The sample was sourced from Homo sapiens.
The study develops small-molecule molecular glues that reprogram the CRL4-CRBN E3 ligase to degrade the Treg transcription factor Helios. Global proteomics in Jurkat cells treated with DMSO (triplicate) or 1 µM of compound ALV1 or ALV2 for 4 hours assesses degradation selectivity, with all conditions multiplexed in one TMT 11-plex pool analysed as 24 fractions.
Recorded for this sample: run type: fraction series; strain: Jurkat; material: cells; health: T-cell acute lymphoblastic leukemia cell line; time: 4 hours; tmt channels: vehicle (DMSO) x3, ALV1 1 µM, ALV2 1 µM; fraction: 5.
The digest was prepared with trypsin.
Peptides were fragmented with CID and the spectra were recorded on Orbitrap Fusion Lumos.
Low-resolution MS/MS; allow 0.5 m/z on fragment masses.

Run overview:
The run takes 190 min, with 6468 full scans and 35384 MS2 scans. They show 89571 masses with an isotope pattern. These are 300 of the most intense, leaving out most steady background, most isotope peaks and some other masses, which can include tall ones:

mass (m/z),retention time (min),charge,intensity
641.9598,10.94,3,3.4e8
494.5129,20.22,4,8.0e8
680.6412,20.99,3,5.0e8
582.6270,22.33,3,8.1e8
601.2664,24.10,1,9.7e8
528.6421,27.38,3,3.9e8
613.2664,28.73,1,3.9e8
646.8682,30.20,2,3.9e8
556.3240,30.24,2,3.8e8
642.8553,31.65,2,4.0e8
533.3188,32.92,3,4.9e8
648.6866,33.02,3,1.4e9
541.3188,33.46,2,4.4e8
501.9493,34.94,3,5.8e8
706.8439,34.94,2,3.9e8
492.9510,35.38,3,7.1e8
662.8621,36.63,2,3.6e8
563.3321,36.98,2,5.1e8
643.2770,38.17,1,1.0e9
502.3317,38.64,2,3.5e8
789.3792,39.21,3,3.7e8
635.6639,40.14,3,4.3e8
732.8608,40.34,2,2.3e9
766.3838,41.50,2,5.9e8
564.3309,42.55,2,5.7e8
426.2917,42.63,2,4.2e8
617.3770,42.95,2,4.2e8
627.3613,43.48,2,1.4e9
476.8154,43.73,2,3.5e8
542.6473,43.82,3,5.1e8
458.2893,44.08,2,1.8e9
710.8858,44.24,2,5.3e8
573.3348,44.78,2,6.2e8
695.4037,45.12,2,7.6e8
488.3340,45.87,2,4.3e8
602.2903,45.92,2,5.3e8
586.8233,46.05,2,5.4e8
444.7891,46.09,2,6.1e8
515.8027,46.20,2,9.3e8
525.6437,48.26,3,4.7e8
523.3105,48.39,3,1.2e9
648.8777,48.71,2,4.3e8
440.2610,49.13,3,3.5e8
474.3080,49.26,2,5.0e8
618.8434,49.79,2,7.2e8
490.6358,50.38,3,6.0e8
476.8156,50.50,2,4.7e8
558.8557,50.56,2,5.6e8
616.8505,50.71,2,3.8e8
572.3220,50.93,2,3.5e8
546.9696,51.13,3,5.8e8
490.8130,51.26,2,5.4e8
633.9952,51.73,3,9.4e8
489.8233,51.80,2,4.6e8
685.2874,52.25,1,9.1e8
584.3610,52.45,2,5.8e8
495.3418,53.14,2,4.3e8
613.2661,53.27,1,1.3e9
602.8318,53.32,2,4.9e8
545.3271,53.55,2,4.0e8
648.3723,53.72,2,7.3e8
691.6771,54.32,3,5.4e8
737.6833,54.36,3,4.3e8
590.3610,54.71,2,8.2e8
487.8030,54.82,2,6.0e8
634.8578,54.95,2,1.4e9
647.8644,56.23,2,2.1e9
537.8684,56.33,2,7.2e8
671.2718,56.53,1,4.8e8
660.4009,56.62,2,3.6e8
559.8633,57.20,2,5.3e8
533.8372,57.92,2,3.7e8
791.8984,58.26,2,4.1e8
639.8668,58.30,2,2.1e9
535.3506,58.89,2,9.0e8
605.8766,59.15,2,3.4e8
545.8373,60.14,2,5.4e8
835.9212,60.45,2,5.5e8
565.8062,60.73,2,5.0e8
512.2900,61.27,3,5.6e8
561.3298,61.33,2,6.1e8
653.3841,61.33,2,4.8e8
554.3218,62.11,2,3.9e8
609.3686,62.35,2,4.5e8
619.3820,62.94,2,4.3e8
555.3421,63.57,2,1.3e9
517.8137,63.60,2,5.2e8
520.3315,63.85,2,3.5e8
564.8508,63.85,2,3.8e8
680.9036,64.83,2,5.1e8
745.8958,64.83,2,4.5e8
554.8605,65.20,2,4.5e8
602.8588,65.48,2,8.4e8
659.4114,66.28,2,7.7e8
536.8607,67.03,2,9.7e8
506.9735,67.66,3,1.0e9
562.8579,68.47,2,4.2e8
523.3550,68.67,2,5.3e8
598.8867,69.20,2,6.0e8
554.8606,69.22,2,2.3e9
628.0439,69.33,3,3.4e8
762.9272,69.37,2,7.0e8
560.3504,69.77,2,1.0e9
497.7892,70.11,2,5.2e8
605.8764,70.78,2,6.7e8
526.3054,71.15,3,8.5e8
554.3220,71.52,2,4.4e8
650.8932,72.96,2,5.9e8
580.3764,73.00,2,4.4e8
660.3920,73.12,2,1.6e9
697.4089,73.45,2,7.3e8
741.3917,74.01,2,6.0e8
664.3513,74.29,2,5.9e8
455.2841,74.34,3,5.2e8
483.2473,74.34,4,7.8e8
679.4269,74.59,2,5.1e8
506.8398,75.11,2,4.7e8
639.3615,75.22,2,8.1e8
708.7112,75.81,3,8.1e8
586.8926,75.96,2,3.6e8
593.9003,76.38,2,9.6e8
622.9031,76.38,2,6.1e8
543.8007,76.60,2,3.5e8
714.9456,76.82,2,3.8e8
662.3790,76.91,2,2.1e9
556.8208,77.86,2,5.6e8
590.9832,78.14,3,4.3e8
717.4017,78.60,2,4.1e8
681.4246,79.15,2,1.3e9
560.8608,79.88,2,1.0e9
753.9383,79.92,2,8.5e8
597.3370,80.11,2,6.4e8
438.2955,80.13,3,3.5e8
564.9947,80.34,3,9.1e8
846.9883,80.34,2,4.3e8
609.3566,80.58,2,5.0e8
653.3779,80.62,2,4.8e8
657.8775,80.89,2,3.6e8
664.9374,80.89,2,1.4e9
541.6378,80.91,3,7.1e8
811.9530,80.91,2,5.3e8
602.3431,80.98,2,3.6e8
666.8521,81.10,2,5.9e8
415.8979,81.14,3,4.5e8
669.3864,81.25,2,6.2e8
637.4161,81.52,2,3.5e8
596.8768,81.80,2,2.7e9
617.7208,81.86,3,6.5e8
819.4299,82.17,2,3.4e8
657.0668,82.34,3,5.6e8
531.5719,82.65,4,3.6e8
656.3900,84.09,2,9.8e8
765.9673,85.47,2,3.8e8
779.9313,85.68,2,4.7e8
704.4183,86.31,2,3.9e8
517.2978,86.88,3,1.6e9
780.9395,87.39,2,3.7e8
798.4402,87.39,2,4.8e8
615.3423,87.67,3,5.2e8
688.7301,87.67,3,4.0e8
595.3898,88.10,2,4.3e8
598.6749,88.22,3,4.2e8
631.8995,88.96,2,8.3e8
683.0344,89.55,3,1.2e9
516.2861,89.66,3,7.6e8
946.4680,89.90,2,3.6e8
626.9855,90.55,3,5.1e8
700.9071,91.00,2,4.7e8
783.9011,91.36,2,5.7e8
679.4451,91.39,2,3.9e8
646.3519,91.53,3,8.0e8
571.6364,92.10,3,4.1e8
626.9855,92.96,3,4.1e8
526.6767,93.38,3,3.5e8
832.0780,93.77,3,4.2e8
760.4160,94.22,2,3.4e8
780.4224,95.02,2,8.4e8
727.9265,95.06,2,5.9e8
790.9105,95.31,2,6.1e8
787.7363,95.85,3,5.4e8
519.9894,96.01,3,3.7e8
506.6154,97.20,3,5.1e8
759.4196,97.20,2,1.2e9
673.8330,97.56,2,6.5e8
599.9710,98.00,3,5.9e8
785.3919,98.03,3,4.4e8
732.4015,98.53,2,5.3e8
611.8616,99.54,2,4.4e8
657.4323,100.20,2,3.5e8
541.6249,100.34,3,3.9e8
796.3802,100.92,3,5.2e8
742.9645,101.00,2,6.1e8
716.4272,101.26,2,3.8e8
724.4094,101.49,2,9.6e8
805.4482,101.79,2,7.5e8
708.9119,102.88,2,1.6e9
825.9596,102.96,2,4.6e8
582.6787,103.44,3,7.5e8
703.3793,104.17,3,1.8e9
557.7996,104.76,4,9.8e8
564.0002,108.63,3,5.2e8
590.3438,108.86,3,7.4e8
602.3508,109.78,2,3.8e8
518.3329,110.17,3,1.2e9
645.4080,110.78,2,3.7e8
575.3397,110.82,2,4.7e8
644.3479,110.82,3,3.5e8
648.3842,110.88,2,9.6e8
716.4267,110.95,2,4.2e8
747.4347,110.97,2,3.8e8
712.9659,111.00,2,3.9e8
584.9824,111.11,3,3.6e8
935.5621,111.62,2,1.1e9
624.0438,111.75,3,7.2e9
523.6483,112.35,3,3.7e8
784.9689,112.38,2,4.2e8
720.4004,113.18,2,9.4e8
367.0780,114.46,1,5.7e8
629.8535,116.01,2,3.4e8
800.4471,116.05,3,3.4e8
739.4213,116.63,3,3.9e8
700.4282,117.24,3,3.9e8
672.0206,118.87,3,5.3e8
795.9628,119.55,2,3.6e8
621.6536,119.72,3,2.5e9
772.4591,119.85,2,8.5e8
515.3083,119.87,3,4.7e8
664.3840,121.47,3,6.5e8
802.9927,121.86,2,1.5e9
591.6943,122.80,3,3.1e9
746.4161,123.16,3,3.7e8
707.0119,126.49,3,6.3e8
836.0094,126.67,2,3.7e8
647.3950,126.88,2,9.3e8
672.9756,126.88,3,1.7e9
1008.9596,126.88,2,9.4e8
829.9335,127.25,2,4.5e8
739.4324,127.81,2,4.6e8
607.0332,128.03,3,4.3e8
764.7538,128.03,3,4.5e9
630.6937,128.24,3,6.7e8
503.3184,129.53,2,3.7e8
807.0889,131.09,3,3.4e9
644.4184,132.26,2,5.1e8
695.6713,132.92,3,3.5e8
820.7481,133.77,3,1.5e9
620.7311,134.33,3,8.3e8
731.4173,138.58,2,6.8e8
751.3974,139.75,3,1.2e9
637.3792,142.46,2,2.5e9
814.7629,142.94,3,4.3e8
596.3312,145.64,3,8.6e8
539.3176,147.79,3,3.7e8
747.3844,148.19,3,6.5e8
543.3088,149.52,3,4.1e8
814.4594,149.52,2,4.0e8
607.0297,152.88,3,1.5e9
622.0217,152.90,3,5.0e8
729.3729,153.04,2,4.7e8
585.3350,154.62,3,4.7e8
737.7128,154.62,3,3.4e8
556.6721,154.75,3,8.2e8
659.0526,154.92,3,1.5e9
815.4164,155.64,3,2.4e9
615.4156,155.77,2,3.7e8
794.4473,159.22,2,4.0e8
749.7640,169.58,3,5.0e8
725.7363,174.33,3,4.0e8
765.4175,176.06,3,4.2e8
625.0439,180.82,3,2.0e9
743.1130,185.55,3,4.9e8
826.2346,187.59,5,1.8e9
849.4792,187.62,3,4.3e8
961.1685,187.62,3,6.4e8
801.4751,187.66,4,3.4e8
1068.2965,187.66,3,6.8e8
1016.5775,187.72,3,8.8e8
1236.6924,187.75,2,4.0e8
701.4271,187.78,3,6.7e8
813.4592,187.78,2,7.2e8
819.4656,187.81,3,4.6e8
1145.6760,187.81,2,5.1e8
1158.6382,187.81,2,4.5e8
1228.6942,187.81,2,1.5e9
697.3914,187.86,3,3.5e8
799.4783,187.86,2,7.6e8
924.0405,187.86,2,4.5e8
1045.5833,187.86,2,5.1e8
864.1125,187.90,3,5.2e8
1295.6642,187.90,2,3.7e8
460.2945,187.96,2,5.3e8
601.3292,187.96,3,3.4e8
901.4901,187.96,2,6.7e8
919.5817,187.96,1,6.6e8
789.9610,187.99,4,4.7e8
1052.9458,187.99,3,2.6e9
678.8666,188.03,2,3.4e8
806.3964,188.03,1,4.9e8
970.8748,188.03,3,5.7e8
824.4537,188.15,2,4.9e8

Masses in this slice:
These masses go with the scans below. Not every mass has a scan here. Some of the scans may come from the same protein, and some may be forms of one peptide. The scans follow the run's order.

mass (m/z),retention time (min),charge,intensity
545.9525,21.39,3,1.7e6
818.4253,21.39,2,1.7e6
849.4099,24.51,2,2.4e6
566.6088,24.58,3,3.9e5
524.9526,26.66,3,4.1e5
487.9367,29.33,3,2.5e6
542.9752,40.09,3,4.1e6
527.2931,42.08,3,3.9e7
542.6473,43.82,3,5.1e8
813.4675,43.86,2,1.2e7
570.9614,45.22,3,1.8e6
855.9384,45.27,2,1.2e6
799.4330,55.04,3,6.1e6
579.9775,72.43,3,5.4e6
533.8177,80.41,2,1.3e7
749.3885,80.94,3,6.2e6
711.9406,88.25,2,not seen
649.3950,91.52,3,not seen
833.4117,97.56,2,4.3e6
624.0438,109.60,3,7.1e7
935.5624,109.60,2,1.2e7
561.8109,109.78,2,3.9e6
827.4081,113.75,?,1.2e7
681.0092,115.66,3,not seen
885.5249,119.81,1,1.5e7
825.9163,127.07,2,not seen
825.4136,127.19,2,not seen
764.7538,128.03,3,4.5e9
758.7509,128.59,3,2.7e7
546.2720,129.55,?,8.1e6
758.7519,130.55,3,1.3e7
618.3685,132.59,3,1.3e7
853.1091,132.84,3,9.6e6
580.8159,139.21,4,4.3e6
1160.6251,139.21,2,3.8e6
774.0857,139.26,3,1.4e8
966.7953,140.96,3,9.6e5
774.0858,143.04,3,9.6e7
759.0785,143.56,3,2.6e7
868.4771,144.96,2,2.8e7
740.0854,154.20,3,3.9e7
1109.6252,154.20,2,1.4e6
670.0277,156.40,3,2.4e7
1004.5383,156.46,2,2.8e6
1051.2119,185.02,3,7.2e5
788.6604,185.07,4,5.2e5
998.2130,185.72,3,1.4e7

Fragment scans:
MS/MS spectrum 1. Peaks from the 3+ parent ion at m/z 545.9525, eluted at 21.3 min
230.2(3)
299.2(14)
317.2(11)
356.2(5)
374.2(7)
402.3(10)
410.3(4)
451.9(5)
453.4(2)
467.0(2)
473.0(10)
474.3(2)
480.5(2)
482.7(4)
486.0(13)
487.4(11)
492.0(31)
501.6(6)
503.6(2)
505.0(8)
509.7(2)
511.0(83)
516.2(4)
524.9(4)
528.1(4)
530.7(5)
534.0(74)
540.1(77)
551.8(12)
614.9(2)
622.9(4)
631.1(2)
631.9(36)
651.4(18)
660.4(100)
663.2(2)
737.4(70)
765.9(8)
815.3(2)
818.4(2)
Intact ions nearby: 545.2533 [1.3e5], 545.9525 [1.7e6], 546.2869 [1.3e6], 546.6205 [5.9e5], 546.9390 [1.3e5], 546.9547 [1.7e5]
Top candidate: [+229.1629]-K[+229.1629]TDVAEC[+57.0215]GPGGS [high]
From: Bromodomain-containing protein 7 (BRD7, Q9NPI1)
Ion assignments:
660.4,b8++ or a2
540.1,precursor-H2O+++
534.0,y6
737.4,b10++
631.9,b7++
651.4,b8-H2O++
299.2,y4-H2O
551.8,b6++
487.4,b5++
317.2,y4
402.3,b3++
765.9,b11++
374.2,y5
356.2,y5-H2O
451.9,b4++
622.9,b7-H2O++
663.2,y7

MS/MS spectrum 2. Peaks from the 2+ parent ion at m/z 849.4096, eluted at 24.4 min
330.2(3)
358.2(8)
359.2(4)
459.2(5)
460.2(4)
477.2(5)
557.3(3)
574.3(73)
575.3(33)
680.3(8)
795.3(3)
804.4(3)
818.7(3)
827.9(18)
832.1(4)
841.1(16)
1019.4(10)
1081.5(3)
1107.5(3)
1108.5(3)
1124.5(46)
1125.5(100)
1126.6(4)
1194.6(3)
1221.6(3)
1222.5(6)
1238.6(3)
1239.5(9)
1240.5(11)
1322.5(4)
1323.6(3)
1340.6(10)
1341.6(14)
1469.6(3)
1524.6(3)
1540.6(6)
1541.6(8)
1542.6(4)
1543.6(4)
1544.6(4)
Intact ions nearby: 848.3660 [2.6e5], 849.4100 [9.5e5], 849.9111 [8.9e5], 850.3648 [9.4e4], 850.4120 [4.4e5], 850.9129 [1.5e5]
Top candidate: [+229.1629]-QTN[+0.9840]GC[+57.0215]LNGYTPSR [fairly high]
From: Uridine-cytidine kinase 2 (UCK2, Q9BZX2)
Ion assignments:
574.3,b3
1124.5,y10
575.3,b3 iso1
1340.6,y12
1239.5,y11
680.3,y6
358.2,b1
1222.5,y11-NH3
459.2,b2
359.2,y3
460.2,y4
1107.5,y10-NH3
330.2,a1
1108.5,y10-NH3 iso1
1238.6,b9
557.3,b3-NH3

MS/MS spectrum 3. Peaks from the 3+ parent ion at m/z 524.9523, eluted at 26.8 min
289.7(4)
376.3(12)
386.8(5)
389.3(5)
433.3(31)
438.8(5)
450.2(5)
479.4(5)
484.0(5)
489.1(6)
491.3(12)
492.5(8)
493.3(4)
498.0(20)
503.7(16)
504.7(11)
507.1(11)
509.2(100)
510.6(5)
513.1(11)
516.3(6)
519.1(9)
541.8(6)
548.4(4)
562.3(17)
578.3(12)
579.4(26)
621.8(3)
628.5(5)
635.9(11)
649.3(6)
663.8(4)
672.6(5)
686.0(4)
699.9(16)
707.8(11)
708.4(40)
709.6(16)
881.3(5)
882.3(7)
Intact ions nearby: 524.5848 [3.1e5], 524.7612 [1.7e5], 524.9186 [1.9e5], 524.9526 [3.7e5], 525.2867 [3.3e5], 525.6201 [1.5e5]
Top candidate: [+229.1629]-K[+229.1629]YDEEFQR [high]
From: Exportin-2 (CSE1L, P55060)
Ion assignments:
708.4,y5
433.3,b3++
579.4,y4
498.0,b4++
562.3,b5++
709.6,y5 iso1
699.9,b7++
635.9,b6++
519.1,precursor-H2O+++
450.2,y3

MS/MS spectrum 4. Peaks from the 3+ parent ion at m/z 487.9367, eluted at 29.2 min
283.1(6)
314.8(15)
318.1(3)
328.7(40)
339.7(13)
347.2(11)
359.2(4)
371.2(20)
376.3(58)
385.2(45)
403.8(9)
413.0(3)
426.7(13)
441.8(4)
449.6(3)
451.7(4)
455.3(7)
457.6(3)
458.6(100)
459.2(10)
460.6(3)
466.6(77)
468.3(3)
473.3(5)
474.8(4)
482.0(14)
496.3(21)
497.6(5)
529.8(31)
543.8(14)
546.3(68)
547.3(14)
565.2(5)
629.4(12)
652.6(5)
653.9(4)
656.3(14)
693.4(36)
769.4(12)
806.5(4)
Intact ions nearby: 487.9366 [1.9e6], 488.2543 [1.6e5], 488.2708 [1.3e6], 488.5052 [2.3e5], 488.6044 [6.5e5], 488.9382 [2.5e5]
Top candidate: [+229.1629]-EHC[+57.0215]LM[+15.9949]GIK[+229.1629] [high]
From: N(6)-adenosine-methyltransferase non-catalytic subunit METTL14 (METTL14, Q9HCE5)
Ion assignments:
458.6,b5++
546.3,y3
376.3,y1
385.2,b4++
328.7,b3++
693.4,y4
496.3,b2
543.8,b7++
547.3,y3 iso1
482.0,precursor-H2O+++
656.3,b3
769.4,b4
347.2,y4++
403.8,y5++
806.5,y5
468.3,a2

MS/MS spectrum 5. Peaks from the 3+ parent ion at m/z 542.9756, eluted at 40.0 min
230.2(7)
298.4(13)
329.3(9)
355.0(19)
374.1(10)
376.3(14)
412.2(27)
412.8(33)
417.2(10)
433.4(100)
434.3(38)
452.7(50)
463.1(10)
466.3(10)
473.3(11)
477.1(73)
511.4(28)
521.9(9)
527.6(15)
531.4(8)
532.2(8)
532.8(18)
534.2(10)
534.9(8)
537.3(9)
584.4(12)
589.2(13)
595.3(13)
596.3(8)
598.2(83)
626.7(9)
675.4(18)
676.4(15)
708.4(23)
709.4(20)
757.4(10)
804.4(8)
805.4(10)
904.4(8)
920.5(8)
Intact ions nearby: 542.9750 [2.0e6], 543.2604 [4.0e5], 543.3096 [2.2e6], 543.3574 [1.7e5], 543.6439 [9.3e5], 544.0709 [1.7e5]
Top candidate: [+229.1629]-VHELN[+0.9840]EEIGK[+229.1629] [fairly high]
From: Putative RNA-binding protein Luc7-like 2 (LUC7L2, Q9Y383) (or a close relative)
Ion assignments:
433.4,y2
598.2,b8++
477.1,b6++
434.3,y2 iso1
412.2,b5++
708.4,b4
355.0,b4++
675.4,y4
376.3,y1
595.3,b3
298.4,b3++
466.3,b2
329.3,b1
804.4,y5

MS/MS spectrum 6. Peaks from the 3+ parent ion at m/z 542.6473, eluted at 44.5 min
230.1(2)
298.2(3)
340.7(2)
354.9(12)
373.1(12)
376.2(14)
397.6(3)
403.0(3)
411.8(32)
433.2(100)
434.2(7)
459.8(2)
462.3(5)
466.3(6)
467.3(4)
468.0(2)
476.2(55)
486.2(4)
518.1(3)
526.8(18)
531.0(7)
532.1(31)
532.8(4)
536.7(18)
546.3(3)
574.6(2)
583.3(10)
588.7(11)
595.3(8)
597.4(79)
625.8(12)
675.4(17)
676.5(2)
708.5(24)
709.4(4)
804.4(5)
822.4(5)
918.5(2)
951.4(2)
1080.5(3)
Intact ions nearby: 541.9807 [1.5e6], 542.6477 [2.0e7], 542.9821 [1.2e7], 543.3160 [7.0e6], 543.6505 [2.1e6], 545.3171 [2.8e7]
Relative to scan 5, the neutral mass is about 0.98 Da lighter. The peaks in common include scan 5's b3, b3++, b4, b4++, b5++, y1, y2 and y4.
Top candidate: [+229.1629]-VHELNEEIGK[+229.1629] [high]
From: Putative RNA-binding protein Luc7-like 2 (LUC7L2, Q9Y383) (or a close relative)
Ion assignments:
433.2,y2
597.4,b8++
476.2,b6++
411.8,b5++
532.1,b7-H2O++ or b7-NH3++
708.5,b4
536.7,precursor-H2O+++
675.4,y4
376.2,y1
625.8,b9++
354.9,b4++
588.7,b8-H2O++ or b8-NH3++
595.3,b3
434.2,y2 iso1
466.3,b2
822.4,b5
709.4,b4 iso1
1080.5,b7
546.3,y3
298.2,b3++
459.8,y6++
676.5,y4 iso1
918.5,y6
951.4,b6

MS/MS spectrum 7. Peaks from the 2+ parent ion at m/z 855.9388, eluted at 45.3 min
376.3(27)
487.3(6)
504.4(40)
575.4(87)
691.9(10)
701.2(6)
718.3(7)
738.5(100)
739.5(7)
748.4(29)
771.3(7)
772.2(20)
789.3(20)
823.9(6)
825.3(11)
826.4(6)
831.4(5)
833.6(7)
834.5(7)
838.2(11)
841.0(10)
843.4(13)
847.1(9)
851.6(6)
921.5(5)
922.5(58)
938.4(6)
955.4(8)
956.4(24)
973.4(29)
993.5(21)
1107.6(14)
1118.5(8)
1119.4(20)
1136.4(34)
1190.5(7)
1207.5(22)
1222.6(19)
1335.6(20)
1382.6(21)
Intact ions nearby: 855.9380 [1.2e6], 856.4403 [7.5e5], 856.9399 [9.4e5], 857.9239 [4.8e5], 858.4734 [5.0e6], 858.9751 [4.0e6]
Top candidate: SQIC[+57.0215]DNAALYAQK[+229.1629] [high]
From: Exportin-2 (CSE1L, P55060)
Ion assignments:
738.5,y4
575.4,y3
922.5,y6
504.4,y2
1136.4,b10
748.4,y11++
973.4,b9
376.3,y1
956.4,b9-NH3
1207.5,b11
993.5,y7
1382.6,y10
789.3,b7
772.2,b7-NH3
1335.6,b12
1119.4,b10-NH3
1222.6,y9
1107.6,y8
843.4,b8-NH3
691.9,y10++
847.1,precursor-H2O++
955.4,b9-H2O
1118.5,b10-H2O
739.5,y4 iso1
834.5,y5-NH3
1190.5,b11-NH3
771.3,b7-H2O
833.6,y5-H2O
718.3,b6
701.2,b6-NH3
487.3,y2-NH3
851.6,y5

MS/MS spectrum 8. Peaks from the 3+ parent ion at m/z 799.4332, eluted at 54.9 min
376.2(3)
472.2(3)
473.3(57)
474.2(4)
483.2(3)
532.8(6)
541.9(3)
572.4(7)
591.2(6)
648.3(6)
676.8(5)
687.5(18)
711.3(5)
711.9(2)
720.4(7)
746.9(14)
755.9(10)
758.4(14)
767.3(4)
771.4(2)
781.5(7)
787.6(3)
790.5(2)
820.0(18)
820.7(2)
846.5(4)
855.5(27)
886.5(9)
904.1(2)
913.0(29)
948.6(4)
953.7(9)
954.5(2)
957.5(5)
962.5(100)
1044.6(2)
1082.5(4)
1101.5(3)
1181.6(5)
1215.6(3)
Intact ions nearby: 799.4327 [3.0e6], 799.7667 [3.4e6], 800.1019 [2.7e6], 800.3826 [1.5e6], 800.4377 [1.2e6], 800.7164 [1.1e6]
Top candidate: [+229.1629]-ELHTADSVVNGSAQADVPK[+229.1629] [high]
From: Protein KTI12 homolog (KTI12, Q96EK9)
Ion assignments:
962.5,b17++
473.3,y2
913.0,b16++
855.5,b15++
687.5,y4
820.0,b14++
758.4,y5
746.9,b13-H2O++
755.9,b13++
886.5,y6
953.7,b17-H2O++
781.5,b5
572.4,y3
720.4,b12++
648.3,b10++
957.5,y7
1181.6,b9
711.3,b12-H2O++
676.8,b11++
846.5,b15-H2O++
474.2,y2 iso1
1082.5,b8
376.2,y1
1215.6,y10
1101.5,y9
541.9,b8++
472.2,b2
1044.6,y8

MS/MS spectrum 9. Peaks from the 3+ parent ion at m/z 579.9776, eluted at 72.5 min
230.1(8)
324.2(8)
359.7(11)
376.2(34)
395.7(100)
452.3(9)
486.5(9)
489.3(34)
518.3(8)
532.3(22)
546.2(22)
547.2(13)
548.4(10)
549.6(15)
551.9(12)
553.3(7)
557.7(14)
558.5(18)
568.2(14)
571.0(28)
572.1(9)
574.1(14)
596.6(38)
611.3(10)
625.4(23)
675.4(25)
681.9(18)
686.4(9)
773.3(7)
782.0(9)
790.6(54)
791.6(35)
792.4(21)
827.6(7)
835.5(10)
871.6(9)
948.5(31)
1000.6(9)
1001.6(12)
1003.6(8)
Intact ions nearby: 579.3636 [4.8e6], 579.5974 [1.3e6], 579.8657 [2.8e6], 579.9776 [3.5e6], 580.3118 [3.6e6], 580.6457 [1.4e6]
Top candidate: [+229.1629]-RC[+57.0215]EDIC[+57.0215]WIK[+229.1629] [high]
From: N(6)-adenosine-methyltransferase non-catalytic subunit METTL14 (METTL14, Q9HCE5)
Ion assignments:
395.7,b4++
596.6,y7++
376.2,y1
489.3,y2
948.5,y5
675.4,y3
625.4,b7++
546.2,b2
532.3,y6++ or b6++
681.9,b8++
574.1,precursor-H2O+++
835.5,y4
452.3,b5++
518.3,a2
773.3,b4-NH3

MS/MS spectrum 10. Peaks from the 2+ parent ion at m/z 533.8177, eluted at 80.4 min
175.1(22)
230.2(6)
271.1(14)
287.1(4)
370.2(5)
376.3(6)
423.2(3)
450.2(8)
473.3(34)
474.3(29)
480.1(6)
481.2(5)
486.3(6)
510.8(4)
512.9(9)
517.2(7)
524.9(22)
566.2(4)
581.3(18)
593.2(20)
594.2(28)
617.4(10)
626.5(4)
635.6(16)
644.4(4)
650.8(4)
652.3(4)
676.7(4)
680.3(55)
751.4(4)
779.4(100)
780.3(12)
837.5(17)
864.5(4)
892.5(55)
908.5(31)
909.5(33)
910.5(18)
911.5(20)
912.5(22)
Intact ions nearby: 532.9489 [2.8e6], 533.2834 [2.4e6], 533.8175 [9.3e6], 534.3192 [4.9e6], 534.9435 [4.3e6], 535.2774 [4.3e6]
Top candidate: [+229.1629]-GYMVVLR [high]
From: Cytochrome b-245 chaperone 1 (CYBC1, Q9BQA9)
Ion assignments:
779.4,b5
892.5,b6
680.3,b4
524.9,precursor-H2O++
175.1,y1
581.3,b3
271.1,y2-NH3
617.4,y5
450.2,b2
486.3,y4
370.2,y3-NH3
864.5,a6
751.4,a5
287.1,b1
652.3,a4

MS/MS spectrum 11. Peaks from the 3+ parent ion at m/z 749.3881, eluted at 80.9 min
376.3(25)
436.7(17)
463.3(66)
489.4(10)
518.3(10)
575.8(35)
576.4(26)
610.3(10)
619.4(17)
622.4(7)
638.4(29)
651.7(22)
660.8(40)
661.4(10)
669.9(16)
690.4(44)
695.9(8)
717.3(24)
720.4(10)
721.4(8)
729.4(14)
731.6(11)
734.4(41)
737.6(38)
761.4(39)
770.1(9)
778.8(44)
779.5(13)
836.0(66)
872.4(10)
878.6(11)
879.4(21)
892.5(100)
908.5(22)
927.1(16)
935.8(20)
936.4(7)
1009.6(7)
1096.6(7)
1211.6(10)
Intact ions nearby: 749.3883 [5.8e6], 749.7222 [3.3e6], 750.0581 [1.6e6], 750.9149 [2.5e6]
Top candidate: [+229.1629]-SSYAPHYDSTFANISK[+229.1629] [high]
From: Bromodomain-containing protein 7 (BRD7, Q9NPI1)
Ion assignments:
892.5,b14++
463.3,y2
836.0,b13++
778.8,b12++
690.4,y4
734.4,b11-H2O++
660.8,b10-H2O++
761.4,y5
575.8,b8++
576.4,y3
376.3,y1
717.3,b5-H2O
908.5,y6
935.8,b15++
619.4,b9++
436.7,b6++
669.9,b10++
927.1,b15-H2O++
518.3,b7++
1211.6,y9
610.3,a4 or b9-H2O++
872.4,b6
770.1,b12-H2O++
1009.6,y7
1096.6,y8

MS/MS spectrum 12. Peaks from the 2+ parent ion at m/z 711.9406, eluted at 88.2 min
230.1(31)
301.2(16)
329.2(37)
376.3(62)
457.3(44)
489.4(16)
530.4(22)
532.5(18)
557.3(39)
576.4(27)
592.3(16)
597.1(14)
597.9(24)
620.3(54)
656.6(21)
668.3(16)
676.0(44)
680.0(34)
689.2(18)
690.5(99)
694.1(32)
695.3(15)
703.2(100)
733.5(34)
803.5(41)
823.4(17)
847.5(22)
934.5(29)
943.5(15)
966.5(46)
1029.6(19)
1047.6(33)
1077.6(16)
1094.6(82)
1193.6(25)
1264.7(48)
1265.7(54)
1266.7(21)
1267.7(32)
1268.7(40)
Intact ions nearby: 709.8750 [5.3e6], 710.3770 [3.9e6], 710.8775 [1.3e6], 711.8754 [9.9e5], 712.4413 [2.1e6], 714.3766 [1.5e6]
Top candidate: [+229.1629]-VQYINSIK[+229.1629] [high]
From: Intraflagellar transport protein 80 homolog (IFT80, Q9P2H3)
Ion assignments:
703.2,precursor-H2O++
690.5,y4
1094.6,y7
376.3,y1
620.3,b3
966.5,y6
457.3,b2
803.5,y5
329.2,b1
733.5,b4
1047.6,b7
934.5,b6
576.4,y3
847.5,b5
1029.6,b7-H2O
1077.6,y7-NH3
489.4,y2
301.2,a1
592.3,a3

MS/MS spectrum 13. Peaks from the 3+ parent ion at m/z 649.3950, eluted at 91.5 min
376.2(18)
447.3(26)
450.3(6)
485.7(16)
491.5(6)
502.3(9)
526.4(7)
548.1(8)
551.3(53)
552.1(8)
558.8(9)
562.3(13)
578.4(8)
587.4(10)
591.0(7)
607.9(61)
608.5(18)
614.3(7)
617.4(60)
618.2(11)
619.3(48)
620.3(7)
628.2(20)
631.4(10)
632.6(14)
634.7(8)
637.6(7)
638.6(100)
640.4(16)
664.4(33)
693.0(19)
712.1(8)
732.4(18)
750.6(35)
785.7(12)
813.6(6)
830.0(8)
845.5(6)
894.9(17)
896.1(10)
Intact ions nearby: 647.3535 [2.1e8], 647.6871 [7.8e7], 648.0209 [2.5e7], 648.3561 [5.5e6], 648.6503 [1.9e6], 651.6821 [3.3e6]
Top candidate: [+229.1629]-K[+229.1629]PNTAMLLGDAK[+229.1629] [high]
From: NAD(P) transhydrogenase, mitochondrial (NNT, Q13423)
Ion assignments:
607.9,b7++
551.3,b6++
619.3,y4
750.6,b10++
664.4,b8++
447.3,y2
693.0,b9++
376.2,y1
732.4,y5
485.7,b5++
562.3,y3
587.4,b1
620.3,y4 iso1
845.5,y6
450.3,b4++

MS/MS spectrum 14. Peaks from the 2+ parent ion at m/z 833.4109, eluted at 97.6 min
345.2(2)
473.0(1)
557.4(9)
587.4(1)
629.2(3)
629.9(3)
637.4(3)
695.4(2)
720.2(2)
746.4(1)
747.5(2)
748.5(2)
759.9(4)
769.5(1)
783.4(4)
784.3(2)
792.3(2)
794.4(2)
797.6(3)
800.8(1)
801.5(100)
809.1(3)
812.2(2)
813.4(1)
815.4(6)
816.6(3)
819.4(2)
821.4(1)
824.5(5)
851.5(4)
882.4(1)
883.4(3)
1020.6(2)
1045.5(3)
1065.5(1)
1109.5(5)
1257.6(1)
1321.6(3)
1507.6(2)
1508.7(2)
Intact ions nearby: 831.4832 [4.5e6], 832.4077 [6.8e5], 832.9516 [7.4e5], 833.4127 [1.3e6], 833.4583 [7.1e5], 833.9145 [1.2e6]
Top candidate: [+229.1629]-DYEM[+15.9949]VPEPVWR [fairly high]
From: Ubiquitin carboxyl-terminal hydrolase 32 (USP32, Q8NFA0)
Ion assignments:
557.4,y4
1109.5,b7
824.5,precursor-H2O++
783.4,y6
883.4,b5
637.4,b3
1321.6,y10
784.3,b4
345.2,b1

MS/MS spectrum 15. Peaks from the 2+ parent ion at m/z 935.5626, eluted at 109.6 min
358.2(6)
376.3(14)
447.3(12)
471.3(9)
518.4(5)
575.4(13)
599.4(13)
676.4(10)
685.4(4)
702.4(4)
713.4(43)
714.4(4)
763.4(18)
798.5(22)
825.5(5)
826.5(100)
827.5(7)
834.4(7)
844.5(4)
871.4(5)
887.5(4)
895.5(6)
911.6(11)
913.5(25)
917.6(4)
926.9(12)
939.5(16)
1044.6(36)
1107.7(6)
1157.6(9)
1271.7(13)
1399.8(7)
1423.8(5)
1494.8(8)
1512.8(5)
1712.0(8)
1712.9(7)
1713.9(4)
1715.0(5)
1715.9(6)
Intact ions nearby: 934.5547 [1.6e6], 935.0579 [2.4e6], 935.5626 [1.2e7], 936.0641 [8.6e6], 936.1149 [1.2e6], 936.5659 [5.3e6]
Top candidate: [+229.1629]-GALQNIIPASTGAAK[+229.1629] [high]
From: Glyceraldehyde-3-phosphate dehydrogenase (GAPDH, P04406)
Ion assignments:
826.5,b6
713.4,b5
1044.6,y9
913.5,y8-H2O
798.5,a6
763.4,y6
939.5,b7
376.3,y1
1271.7,y11
575.4,y4
599.4,b4
447.3,y2
926.9,precursor-H2O++
911.6,a7
676.4,y5
1157.6,y10
471.3,b3
1494.8,b14
834.4,y7
1399.8,y12
827.5,b6 iso1
1107.7,b9
1512.8,y13
1423.8,b13
518.4,y3
714.4,b5 iso1
685.4,a5

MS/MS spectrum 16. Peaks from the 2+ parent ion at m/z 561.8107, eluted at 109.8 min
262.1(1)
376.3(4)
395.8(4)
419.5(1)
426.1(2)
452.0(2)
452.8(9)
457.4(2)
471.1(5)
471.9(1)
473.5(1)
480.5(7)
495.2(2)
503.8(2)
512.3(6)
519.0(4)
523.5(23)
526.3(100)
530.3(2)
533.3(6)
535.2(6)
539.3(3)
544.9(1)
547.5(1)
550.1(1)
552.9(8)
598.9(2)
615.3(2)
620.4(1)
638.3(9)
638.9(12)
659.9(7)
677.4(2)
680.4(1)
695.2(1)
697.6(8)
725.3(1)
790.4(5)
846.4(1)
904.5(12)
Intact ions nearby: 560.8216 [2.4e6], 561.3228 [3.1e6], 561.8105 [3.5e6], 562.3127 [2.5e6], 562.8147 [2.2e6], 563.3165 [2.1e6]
Top candidate: none found

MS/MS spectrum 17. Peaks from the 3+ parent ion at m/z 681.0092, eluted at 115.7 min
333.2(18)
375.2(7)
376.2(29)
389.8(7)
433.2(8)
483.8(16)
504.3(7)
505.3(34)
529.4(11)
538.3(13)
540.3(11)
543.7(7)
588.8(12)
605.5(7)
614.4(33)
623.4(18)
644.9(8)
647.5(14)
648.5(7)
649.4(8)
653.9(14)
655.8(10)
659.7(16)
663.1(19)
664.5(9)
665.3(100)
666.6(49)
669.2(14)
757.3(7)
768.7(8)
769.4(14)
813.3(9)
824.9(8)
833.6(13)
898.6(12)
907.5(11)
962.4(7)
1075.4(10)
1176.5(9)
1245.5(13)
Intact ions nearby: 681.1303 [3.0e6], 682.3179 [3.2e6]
Top candidate: NLFEDQNTLTSIC[+57.0215]EK[+229.1629] [high]
From: Exportin-2 (CSE1L, P55060)
Ion assignments:
665.3,y3
505.3,y2
376.2,y1
623.4,b11-H2O++
333.2,y3++
483.8,y6++
1245.5,b11-H2O
538.3,b9++
833.6,b14++
588.8,b10++
898.6,y13-H2O++
907.5,y13++
540.3,y7++
529.4,b9-H2O++
1075.4,b9
1176.5,b10
433.2,y5++
768.7,b13++
962.4,b8
504.3,b4
389.8,y4++
375.2,b3

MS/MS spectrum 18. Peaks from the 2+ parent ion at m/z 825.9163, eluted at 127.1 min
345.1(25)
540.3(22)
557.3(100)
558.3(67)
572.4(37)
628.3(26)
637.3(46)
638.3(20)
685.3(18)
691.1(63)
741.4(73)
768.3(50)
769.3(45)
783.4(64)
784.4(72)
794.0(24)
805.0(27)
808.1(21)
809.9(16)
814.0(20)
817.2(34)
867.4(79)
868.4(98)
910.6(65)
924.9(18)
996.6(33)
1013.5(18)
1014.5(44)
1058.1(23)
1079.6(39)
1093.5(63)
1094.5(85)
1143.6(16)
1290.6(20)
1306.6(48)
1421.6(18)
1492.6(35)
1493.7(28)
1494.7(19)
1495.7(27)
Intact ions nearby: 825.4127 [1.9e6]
Top candidate: [+229.1629]-DYEMVPEPVWR as its M+1 isotope [high]
From: Ubiquitin carboxyl-terminal hydrolase 32 (USP32, Q8NFA0)
Ion assignments:
557.3,y4
867.4,b5
783.4,y6
1093.5,b7
768.3,b4
637.3,b3
817.2,precursor-NH3++
345.1,b1
540.3,y4-NH3
638.3,b3 iso1
1013.5,y8

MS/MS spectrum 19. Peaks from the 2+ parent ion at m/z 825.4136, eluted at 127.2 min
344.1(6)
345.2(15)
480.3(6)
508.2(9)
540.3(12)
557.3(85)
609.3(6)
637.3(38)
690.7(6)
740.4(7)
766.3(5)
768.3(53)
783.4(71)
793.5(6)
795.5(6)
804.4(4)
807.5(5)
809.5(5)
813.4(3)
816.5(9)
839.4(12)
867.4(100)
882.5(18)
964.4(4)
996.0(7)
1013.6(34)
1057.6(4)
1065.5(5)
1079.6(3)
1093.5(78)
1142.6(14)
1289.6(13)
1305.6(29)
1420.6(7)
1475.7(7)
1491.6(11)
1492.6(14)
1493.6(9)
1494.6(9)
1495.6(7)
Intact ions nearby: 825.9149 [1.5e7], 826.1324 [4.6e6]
Against scan 14, this peptide measures about 15.99 Da lighter. Recurring here: scan 14's b1, b3, y4 and y6. Moved by the same mass: that scan's b4 to 768.3, b5 to 867.4, b7 to 1093.5, y10 to 1305.6.
Top candidate: [+229.1629]-DYEMVPEPVWR [high]
From: Ubiquitin carboxyl-terminal hydrolase 32 (USP32, Q8NFA0)
Ion assignments:
867.4,b5
557.3,y4
1093.5,b7
783.4,y6
768.3,b4
637.3,b3
1013.6,y8
1305.6,y10
882.5,y7
345.2,b1
1142.6,y9
1289.6,b9
839.4,a5
540.3,y4-NH3
816.5,precursor-H2O++
508.2,b2
1475.7,b10
740.4,a4
344.1,y2-NH3
609.3,a3
480.3,a2
1065.5,a7
766.3,y6-NH3
964.4,b6

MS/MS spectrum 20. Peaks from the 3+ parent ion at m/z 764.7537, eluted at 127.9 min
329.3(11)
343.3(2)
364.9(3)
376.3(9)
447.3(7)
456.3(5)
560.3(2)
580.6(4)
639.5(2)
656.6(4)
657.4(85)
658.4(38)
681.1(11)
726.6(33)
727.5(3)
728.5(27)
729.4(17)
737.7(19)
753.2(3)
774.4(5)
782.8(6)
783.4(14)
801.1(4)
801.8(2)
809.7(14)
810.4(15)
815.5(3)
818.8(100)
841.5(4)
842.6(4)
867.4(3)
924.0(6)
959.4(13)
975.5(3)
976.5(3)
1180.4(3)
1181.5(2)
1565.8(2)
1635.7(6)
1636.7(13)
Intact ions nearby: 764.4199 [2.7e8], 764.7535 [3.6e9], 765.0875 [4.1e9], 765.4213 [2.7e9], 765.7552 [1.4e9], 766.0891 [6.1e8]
Top candidate: [+229.1629]-IISNASC[+57.0215]TTNC[+57.0215]LAPLAK[+229.1629] [high]
From: Glyceraldehyde-3-phosphate dehydrogenase (GAPDH, P04406)
Ion assignments:
818.8,y13++ or b13++
657.4,y4 or b4
726.6,b11++
728.5,y5 or b5
810.4,y13-NH3++ or b13-NH3++
959.4,b16++
329.3,y4++ or b4++
376.3,y1
447.3,y2
924.0,b15++
456.3,b2
841.5,y6
815.5,b6
560.3,y3
343.3,b1

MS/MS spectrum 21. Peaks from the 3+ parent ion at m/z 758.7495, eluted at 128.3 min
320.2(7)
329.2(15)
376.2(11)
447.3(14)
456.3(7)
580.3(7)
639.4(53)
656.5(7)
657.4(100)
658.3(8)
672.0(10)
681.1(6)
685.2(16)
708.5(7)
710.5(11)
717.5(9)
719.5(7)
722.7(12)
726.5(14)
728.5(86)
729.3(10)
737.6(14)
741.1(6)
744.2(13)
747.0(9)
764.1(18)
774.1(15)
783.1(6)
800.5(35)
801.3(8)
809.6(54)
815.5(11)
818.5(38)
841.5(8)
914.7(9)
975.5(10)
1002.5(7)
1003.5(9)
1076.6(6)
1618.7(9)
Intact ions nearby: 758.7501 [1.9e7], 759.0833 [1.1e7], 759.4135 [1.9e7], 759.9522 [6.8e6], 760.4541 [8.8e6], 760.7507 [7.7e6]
Relative to scan 20, the neutral mass is about 18.01 Da lighter. Recurring here: that scan's b2, y1, y2 and y6. Shifted by that mass, divided by the ion's charge: scan 20's b11++ to 717.5, b15++ to 914.7.
Top candidate: [+229.1629]-IIS[-18.0106]NASC[+57.0215]TTNC[+57.0215]LAPLAK[+229.1629] [medium]; alternatively [+229.1629]-IISNASC[+57.0215]TT[-18.0106]NC[+57.0215]LAPLAK[+229.1629] [very low]
The peaks do not settle the modification site.
From: Glyceraldehyde-3-phosphate dehydrogenase (GAPDH, P04406), if the peptide is right
Ion assignments (top candidate):
657.4,y4
728.5,y5
809.6,b13++
639.4,b4
818.5,y13++
800.5,b13-H2O++
774.1,b12++ or y12-H2O++
329.2,y4++
447.3,y2
376.2,y1
710.5,b5
914.7,b15++
717.5,b11++
658.3,y4 iso1
841.5,y6
456.3,b2
708.5,b11-H2O++
580.3,b9++
783.1,y12++

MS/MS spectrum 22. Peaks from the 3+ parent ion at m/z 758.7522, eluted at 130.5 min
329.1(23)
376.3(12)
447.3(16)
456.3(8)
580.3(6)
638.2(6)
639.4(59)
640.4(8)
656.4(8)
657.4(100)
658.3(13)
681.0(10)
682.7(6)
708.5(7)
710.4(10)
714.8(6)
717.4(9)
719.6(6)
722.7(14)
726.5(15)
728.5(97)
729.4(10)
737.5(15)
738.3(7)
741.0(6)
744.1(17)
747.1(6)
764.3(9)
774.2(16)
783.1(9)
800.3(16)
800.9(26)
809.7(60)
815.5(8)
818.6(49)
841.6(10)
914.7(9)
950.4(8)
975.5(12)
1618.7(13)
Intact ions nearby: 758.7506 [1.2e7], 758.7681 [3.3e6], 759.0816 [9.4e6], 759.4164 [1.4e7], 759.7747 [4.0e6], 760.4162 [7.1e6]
Against scan 20, this peptide measures about 18.00 Da lighter. Recurring here: that scan's b2, y1, y2 and y6. Moved by the same mass, divided by the ion's charge: that scan's b11++ to 717.4, b15++ to 914.7, b16++ to 950.4.
Top candidate: [+229.1629]-IIS[-18.0106]NASC[+57.0215]TTNC[+57.0215]LAPLAK[+229.1629] [medium]; alternatively [+229.1629]-IISNASC[+57.0215]TT[-18.0106]NC[+57.0215]LAPLAK[+229.1629] [very low]; alternatively [+229.1629]-IISNASC[+57.0215]T[-18.0106]TNC[+57.0215]LAPLAK[+229.1629] [very low]
The peaks do not settle the modification site.
From: Glyceraldehyde-3-phosphate dehydrogenase (GAPDH, P04406)
Ion assignments (top candidate):
657.4,y4
728.5,y5
809.7,b13++
639.4,b4
818.6,y13++
329.1,y4++
447.3,y2
800.3,b13-H2O++
774.2,b12++ or y12-H2O++
658.3,y4 iso1
376.3,y1
710.4,b5
841.6,y6
729.4,y5 iso1
914.7,b15++
783.1,y12++
717.4,b11++
456.3,b2
950.4,b16++
708.5,b11-H2O++
580.3,b9++

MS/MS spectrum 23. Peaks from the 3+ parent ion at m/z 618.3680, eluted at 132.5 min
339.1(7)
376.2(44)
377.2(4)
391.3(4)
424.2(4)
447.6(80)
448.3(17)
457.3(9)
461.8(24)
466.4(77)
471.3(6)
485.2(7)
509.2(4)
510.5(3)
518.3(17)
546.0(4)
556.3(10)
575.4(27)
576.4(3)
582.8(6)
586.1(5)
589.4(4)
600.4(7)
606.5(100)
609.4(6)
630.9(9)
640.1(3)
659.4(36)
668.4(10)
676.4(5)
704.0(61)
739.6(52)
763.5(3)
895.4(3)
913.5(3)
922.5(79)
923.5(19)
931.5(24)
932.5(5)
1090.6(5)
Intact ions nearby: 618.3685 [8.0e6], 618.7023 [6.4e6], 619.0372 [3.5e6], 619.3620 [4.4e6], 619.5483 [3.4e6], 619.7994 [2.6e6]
Top candidate: [+229.1629]-GALQN[-17.0265]IIPASTGAAK[+229.1629] [low]; alternatively [+229.1629]-GALQ[-17.0265]NIIPASTGAAK[+229.1629] [very low]
The peaks do not settle the modification site.
From: Glyceraldehyde-3-phosphate dehydrogenase (GAPDH, P04406), if the peptide is right
Ion assignments (top candidate):
922.5,b7
466.4,y8++
704.0,b13++
739.6,b14++
376.2,y1
659.4,b12-H2O++ or y5-NH3
575.4,y4
931.5,y8
461.8,b7++
923.5,b7 iso1
518.3,y3
668.4,b12++ or a5
630.9,b11-H2O++
457.3,y8-H2O++
471.3,b3
932.5,y8 iso1
676.4,y5
1090.6,b9
377.2,y1 iso1
589.4,b10++
546.0,b9++
576.4,y4 iso1
640.1,b11++
913.5,y8-H2O
763.5,y6

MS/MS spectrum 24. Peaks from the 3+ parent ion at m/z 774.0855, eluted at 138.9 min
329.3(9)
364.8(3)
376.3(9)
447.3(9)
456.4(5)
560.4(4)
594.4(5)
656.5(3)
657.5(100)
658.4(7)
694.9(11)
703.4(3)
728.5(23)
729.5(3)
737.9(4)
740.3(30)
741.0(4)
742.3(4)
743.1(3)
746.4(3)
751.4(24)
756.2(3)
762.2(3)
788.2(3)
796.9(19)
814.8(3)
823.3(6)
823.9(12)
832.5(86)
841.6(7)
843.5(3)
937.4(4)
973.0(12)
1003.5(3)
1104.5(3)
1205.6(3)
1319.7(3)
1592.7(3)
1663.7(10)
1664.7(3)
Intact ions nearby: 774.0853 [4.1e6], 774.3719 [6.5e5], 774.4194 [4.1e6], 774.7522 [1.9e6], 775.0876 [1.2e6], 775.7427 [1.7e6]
Relative to scan 20, this peptide measures about 28.00 Da heavier. Recurring here: that scan's b2, y1, y2, y3 and y6. Moved by the same mass, divided by the ion's charge: that scan's b6 to 843.5, b11++ to 740.3, b16++ to 973.0.
Top candidate: [+229.1629]-IIS[+27.9949]NASC[+57.0215]TTNC[+57.0215]LAPLAK[+229.1629] [fairly high]
From: Glyceraldehyde-3-phosphate dehydrogenase (GAPDH, P04406)
Ion assignments:
657.5,y4
832.5,b13++
740.3,b11++
728.5,y5
796.9,b12++
973.0,b16++
1663.7,b13
447.3,y2
329.3,y4++
376.3,y1
658.4,y4 iso1
841.6,y6
456.4,b2
594.4,b9-H2O++
560.4,y3
937.4,b15++
1319.7,b10
843.5,b6
729.5,y5 iso1
1104.5,b8
1003.5,b7
1205.6,b9
1664.7,b13 iso1
364.8,y5++
1592.7,b12

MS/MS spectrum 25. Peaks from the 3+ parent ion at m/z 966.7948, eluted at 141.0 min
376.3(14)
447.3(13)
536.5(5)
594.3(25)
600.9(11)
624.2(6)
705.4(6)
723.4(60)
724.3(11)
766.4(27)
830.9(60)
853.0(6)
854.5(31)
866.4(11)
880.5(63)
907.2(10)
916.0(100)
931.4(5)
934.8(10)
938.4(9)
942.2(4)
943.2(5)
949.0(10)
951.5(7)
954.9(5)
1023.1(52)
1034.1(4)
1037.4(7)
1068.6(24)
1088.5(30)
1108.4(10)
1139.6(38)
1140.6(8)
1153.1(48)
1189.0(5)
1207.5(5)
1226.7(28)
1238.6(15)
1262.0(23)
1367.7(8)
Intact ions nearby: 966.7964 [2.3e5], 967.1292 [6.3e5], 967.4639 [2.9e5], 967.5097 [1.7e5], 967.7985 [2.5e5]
Top candidate: [+229.1629]-C[+57.0215]FSVPHNESEDEVAVDMEFAK[+229.1629] [high]
From: Eukaryotic translation initiation factor 3 subunit F (EIF3F, O00303)
Ion assignments:
916.0,b14++
880.5,b13++
723.4,b4 or y4
830.9,b12++
1023.1,b16++
1153.1,b18++
1139.6,y8
854.5,y5
1088.5,y17++ or b17++
1226.7,b19++
766.4,b11++
594.3,y3
1068.6,y7
1262.0,b20++
1238.6,y9
376.3,y1
447.3,y2
600.9,b8++
907.2,b14-H2O++
1367.7,y10
1140.6,y8 iso1
951.5,y6-H2O
624.2,b3
536.5,b7++

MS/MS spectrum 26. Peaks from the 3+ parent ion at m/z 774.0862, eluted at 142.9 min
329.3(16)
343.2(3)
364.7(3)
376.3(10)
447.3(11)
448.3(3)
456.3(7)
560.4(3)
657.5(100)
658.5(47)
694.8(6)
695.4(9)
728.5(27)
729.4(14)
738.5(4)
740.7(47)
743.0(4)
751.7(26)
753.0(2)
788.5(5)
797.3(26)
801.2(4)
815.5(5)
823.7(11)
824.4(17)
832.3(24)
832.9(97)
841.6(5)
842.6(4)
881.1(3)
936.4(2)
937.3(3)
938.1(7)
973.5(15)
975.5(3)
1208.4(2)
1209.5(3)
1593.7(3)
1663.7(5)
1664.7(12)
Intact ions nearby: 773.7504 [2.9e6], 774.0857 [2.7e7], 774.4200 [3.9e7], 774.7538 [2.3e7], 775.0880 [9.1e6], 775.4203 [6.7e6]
The same precursor as scan 24, but 4 min later. Shared peaks include scan 24's y1, y2, y3, y4, y4++, y5, y5++ and y6.
Top candidate: [+229.1629]-IIS[+27.9949]NASC[+57.0215]TTNC[+57.0215]LAPLAK[+229.1629] [low]; alternatively [+229.1629]-IISNASC[+57.0215]TT[+27.9949]NC[+57.0215]LAPLAK[+229.1629] [very low]; alternatively [+229.1629]-IISNASC[+57.0215]T[+27.9949]TNC[+57.0215]LAPLAK[+229.1629] [very low]
The peaks do not settle the modification site.
From: Glyceraldehyde-3-phosphate dehydrogenase (GAPDH, P04406)
Ion assignments (top candidate):
657.5,y4
658.5,y4 iso1
740.7,b11++
728.5,y5
797.3,b12++
832.3,b13++
329.3,y4++
729.4,y5 iso1
447.3,y2
376.3,y1
456.3,b2
1663.7,b13
841.6,y6
815.5,a6
738.5,b5-H2O
364.7,y5++
975.5,a7
448.3,y2 iso1
343.2,b1
560.4,y3
881.1,b14++

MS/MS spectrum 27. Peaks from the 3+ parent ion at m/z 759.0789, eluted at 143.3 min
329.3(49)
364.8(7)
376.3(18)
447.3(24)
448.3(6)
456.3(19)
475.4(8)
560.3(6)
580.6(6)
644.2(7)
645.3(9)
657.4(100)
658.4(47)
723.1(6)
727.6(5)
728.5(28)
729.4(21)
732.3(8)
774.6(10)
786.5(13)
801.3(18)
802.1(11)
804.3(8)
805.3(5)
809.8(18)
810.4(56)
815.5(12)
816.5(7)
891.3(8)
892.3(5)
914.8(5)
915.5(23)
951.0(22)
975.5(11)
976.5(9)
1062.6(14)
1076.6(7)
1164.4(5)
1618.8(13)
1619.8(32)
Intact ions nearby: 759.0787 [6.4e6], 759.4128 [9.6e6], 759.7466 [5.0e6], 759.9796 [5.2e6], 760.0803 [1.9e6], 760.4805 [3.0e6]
Top candidate: [+229.1629]-IISNASC[+57.0215]TTN[-17.0265]C[+57.0215]LAPLAK[+229.1629] [low]; alternatively [+229.1629]-IISN[-17.0265]ASC[+57.0215]TTNC[+57.0215]LAPLAK[+229.1629] [very low]
The peaks do not settle the modification site.
From: Glyceraldehyde-3-phosphate dehydrogenase (GAPDH, P04406), if the peptide is right
Ion assignments (top candidate):
657.4,y4 or b4
329.3,y4++ or b4++
728.5,y5 or b5
447.3,y2
951.0,b16++
456.3,b2
809.8,y13++ or b13++
376.3,y1
1618.8,y13 or b13
815.5,b6
975.5,b7
774.6,y12++ or b12++
1076.6,b8
816.5,b6 iso1
560.3,y3
448.3,y2 iso1
580.6,b9-H2O++

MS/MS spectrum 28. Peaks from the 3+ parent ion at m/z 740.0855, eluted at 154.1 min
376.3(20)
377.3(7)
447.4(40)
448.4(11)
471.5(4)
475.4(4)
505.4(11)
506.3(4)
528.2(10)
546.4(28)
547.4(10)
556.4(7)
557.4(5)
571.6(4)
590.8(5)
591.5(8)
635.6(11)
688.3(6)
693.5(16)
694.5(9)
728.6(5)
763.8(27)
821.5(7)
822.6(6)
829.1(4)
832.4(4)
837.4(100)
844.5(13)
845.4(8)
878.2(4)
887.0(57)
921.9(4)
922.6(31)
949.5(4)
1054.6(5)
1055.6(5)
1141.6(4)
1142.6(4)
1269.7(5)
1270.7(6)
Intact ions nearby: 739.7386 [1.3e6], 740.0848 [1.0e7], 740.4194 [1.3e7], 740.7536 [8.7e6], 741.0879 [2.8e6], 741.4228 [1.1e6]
Top candidate: [+229.1629]-FQPQNPLSGAQQFVAK[+229.1629] [high]
From: Transcriptional adapter 1 (TADA1, Q96BN2)
Ion assignments:
837.4,b13++
447.4,y2
546.4,y3
763.8,b12++
376.3,y1
693.5,y4
844.5,b5
635.6,b10++
505.4,b2
448.4,y2 iso1
547.4,y3 iso1
694.5,y4 iso1
845.4,b5 iso1
377.3,b1
821.5,y5
1054.6,b7
590.8,b9-H2O++
1269.7,b10
949.5,y6
506.3,b2 iso1
1141.6,b8
475.4,y6++

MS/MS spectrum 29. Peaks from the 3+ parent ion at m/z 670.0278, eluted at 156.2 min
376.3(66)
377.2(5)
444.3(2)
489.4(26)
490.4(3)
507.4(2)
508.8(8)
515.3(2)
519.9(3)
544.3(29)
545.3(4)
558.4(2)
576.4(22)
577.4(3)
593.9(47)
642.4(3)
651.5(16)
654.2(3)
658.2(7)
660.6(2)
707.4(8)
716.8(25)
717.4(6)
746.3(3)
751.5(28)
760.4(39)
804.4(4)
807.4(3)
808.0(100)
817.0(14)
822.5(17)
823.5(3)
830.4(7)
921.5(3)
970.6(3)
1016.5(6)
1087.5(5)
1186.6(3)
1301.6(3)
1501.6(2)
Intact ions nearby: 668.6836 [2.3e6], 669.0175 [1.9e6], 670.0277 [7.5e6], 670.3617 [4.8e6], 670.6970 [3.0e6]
Top candidate: [+229.1629]-DAVDSLGEAVDMSIK[+229.1629] [high]
From: BLOC-1-related complex subunit 6 (BORCS6, Q96GS4)
Ion assignments:
808.0,b14-H2O++
376.3,y1
593.9,b10++
760.4,b13++
544.3,b9++
751.5,b13-H2O++
489.4,y2
716.8,b12++
576.4,y3
822.5,y5
651.5,b11++
817.0,b14++
707.4,y4
508.8,b8++
830.4,b6
1016.5,b8
717.4,b5
377.2,y1 iso1
1087.5,b9
804.4,y5-H2O
642.4,b11-H2O++
921.5,y6
1186.6,b10
1301.6,b11
490.4,y2 iso1
577.4,y3 iso1
558.4,y3-H2O
515.3,b3
444.3,b7++

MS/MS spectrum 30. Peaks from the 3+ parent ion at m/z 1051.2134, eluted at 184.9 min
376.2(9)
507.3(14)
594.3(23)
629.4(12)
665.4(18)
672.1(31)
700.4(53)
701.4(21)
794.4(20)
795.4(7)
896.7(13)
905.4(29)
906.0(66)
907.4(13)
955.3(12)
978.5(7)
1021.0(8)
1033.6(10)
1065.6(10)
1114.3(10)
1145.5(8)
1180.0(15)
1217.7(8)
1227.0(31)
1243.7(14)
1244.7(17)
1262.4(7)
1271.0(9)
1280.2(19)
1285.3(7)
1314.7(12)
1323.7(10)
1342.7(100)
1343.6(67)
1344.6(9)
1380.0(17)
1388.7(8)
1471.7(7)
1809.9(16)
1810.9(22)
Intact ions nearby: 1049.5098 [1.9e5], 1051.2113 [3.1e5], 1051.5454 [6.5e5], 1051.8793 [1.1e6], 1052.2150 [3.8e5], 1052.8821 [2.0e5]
Top candidate: [+229.1629]-GQLTAPAC[+57.0215]SQVPLQDYQSALEASMK[+229.1629] [high]
From: Enoyl-[acyl-carrier-protein] reductase, mitochondrial (MECR, Q9BV79)
Ion assignments:
1342.7,b11
1343.6,b11 iso1
700.4,b5
672.1,b11++
1227.0,y20++
905.4,y14++
594.3,y3
1810.9,y14 iso1
701.4,b5 iso1
794.4,y5
665.4,y4
1809.9,y14
1180.0,b20++
507.3,y2
1243.7,b10
907.4,y6
955.3,y15++
629.4,b4
1065.6,y8
1114.3,b19-H2O++
376.2,y1
1217.7,y20-H2O++
1388.7,b24++
1262.4,y21++
795.4,y5 iso1
978.5,y7
1471.7,y11

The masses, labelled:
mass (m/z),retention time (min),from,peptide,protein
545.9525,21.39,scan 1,[+229.1629]-K[+229.1629]TDVAEC[+57.0215]GPGGS,BRD7
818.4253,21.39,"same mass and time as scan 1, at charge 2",[+229.1629]-K[+229.1629]TDVAEC[+57.0215]GPGGS,BRD7
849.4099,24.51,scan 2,[+229.1629]-QTN[+0.9840]GC[+57.0215]LNGYTPSR,UCK2
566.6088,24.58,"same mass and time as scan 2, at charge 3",[+229.1629]-QTN[+0.9840]GC[+57.0215]LNGYTPSR,UCK2
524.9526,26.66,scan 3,[+229.1629]-K[+229.1629]YDEEFQR,CSE1L
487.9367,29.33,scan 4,[+229.1629]-EHC[+57.0215]LM[+15.9949]GIK[+229.1629],METTL14
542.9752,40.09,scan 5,[+229.1629]-VHELN[+0.9840]EEIGK[+229.1629],LUC7L2 (or a close relative)
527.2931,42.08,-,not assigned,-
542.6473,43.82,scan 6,[+229.1629]-VHELNEEIGK[+229.1629],LUC7L2 (or a close relative)
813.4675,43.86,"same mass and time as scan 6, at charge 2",[+229.1629]-VHELNEEIGK[+229.1629],LUC7L2 (or a close relative)
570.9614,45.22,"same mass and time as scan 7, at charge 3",SQIC[+57.0215]DNAALYAQK[+229.1629],CSE1L
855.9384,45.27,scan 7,SQIC[+57.0215]DNAALYAQK[+229.1629],CSE1L
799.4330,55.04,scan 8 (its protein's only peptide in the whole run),[+229.1629]-ELHTADSVVNGSAQADVPK[+229.1629],KTI12 (rests on one peptide)
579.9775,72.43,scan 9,[+229.1629]-RC[+57.0215]EDIC[+57.0215]WIK[+229.1629],METTL14
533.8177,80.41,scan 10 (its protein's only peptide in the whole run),[+229.1629]-GYMVVLR,CYBC1 (rests on one peptide)
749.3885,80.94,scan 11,[+229.1629]-SSYAPHYDSTFANISK[+229.1629],BRD7
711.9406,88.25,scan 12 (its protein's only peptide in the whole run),[+229.1629]-VQYINSIK[+229.1629],IFT80 (rests on one peptide)
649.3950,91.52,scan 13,[+229.1629]-K[+229.1629]PNTAMLLGDAK[+229.1629],NNT
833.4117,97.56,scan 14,[+229.1629]-DYEM[+15.9949]VPEPVWR,USP32
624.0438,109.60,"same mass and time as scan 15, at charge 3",[+229.1629]-GALQNIIPASTGAAK[+229.1629],GAPDH
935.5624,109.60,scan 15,[+229.1629]-GALQNIIPASTGAAK[+229.1629],GAPDH
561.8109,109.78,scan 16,not assigned,-
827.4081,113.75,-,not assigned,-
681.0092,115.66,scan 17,NLFEDQNTLTSIC[+57.0215]EK[+229.1629],CSE1L
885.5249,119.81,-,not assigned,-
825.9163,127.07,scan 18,[+229.1629]-DYEMVPEPVWR as its M+1 isotope,USP32
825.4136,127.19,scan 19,[+229.1629]-DYEMVPEPVWR,USP32
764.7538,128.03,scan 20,[+229.1629]-IISNASC[+57.0215]TTNC[+57.0215]LAPLAK[+229.1629],GAPDH
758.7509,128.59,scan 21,[+229.1629]-IIS[-18.0106]NASC[+57.0215]TTNC[+57.0215]LAPLAK[+229.1629] (uncertain),"GAPDH, if the peptide is right"
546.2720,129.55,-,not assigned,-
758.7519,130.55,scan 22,[+229.1629]-IIS[-18.0106]NASC[+57.0215]TTNC[+57.0215]LAPLAK[+229.1629] (site uncertain),GAPDH
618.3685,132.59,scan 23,[+229.1629]-GALQN[-17.0265]IIPASTGAAK[+229.1629] (only a guess),"GAPDH, if the peptide is right"
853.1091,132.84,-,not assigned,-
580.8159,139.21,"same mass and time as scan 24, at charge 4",[+229.1629]-IIS[+27.9949]NASC[+57.0215]TTNC[+57.0215]LAPLAK[+229.1629],GAPDH
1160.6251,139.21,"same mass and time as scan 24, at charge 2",[+229.1629]-IIS[+27.9949]NASC[+57.0215]TTNC[+57.0215]LAPLAK[+229.1629],GAPDH
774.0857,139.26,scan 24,[+229.1629]-IIS[+27.9949]NASC[+57.0215]TTNC[+57.0215]LAPLAK[+229.1629],GAPDH
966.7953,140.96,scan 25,[+229.1629]-C[+57.0215]FSVPHNESEDEVAVDMEFAK[+229.1629],EIF3F
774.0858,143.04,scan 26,[+229.1629]-IIS[+27.9949]NASC[+57.0215]TTNC[+57.0215]LAPLAK[+229.1629] (site uncertain),GAPDH
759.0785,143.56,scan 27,[+229.1629]-IISNASC[+57.0215]TTN[-17.0265]C[+57.0215]LAPLAK[+229.1629] (only a guess),"GAPDH, if the peptide is right"
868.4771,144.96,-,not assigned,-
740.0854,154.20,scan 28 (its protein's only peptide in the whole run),[+229.1629]-FQPQNPLSGAQQFVAK[+229.1629],TADA1 (rests on one peptide)
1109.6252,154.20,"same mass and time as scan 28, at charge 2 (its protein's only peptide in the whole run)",[+229.1629]-FQPQNPLSGAQQFVAK[+229.1629],TADA1 (rests on one peptide)
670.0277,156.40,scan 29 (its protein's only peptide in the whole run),[+229.1629]-DAVDSLGEAVDMSIK[+229.1629],BORCS6 (rests on one peptide)
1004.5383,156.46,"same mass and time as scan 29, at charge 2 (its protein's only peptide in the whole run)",[+229.1629]-DAVDSLGEAVDMSIK[+229.1629],BORCS6 (rests on one peptide)
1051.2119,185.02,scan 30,[+229.1629]-GQLTAPAC[+57.0215]SQVPLQDYQSALEASMK[+229.1629],MECR
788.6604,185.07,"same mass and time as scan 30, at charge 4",[+229.1629]-GQLTAPAC[+57.0215]SQVPLQDYQSALEASMK[+229.1629],MECR
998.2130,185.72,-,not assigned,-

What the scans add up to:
- Scans 1 and 11: 2 peptides of Bromodomain-containing protein 7 (BRD7, Q9NPI1). These scans cover residues 408-423 and 640-651 of its 651 residues.
- Scans 3, 7 and 17: 3 peptides of Exportin-2 (CSE1L, P55060). These scans cover residues 269-288 and 332-346 of its 971 residues.
- Scans 4 and 9: 2 peptides of N(6)-adenosine-methyltransferase non-catalytic subunit METTL14 (METTL14, Q9HCE5). These scans cover residues 255-263 and 286-293 of its 456 residues.
- Scans 15, 20, 22, 24 and 26: 2 peptides of Glyceraldehyde-3-phosphate dehydrogenase (GAPDH, P04406). These scans cover residues 146-162 and 201-215 of its 335 residues. Scans 21, 23 and 27 may belong here too.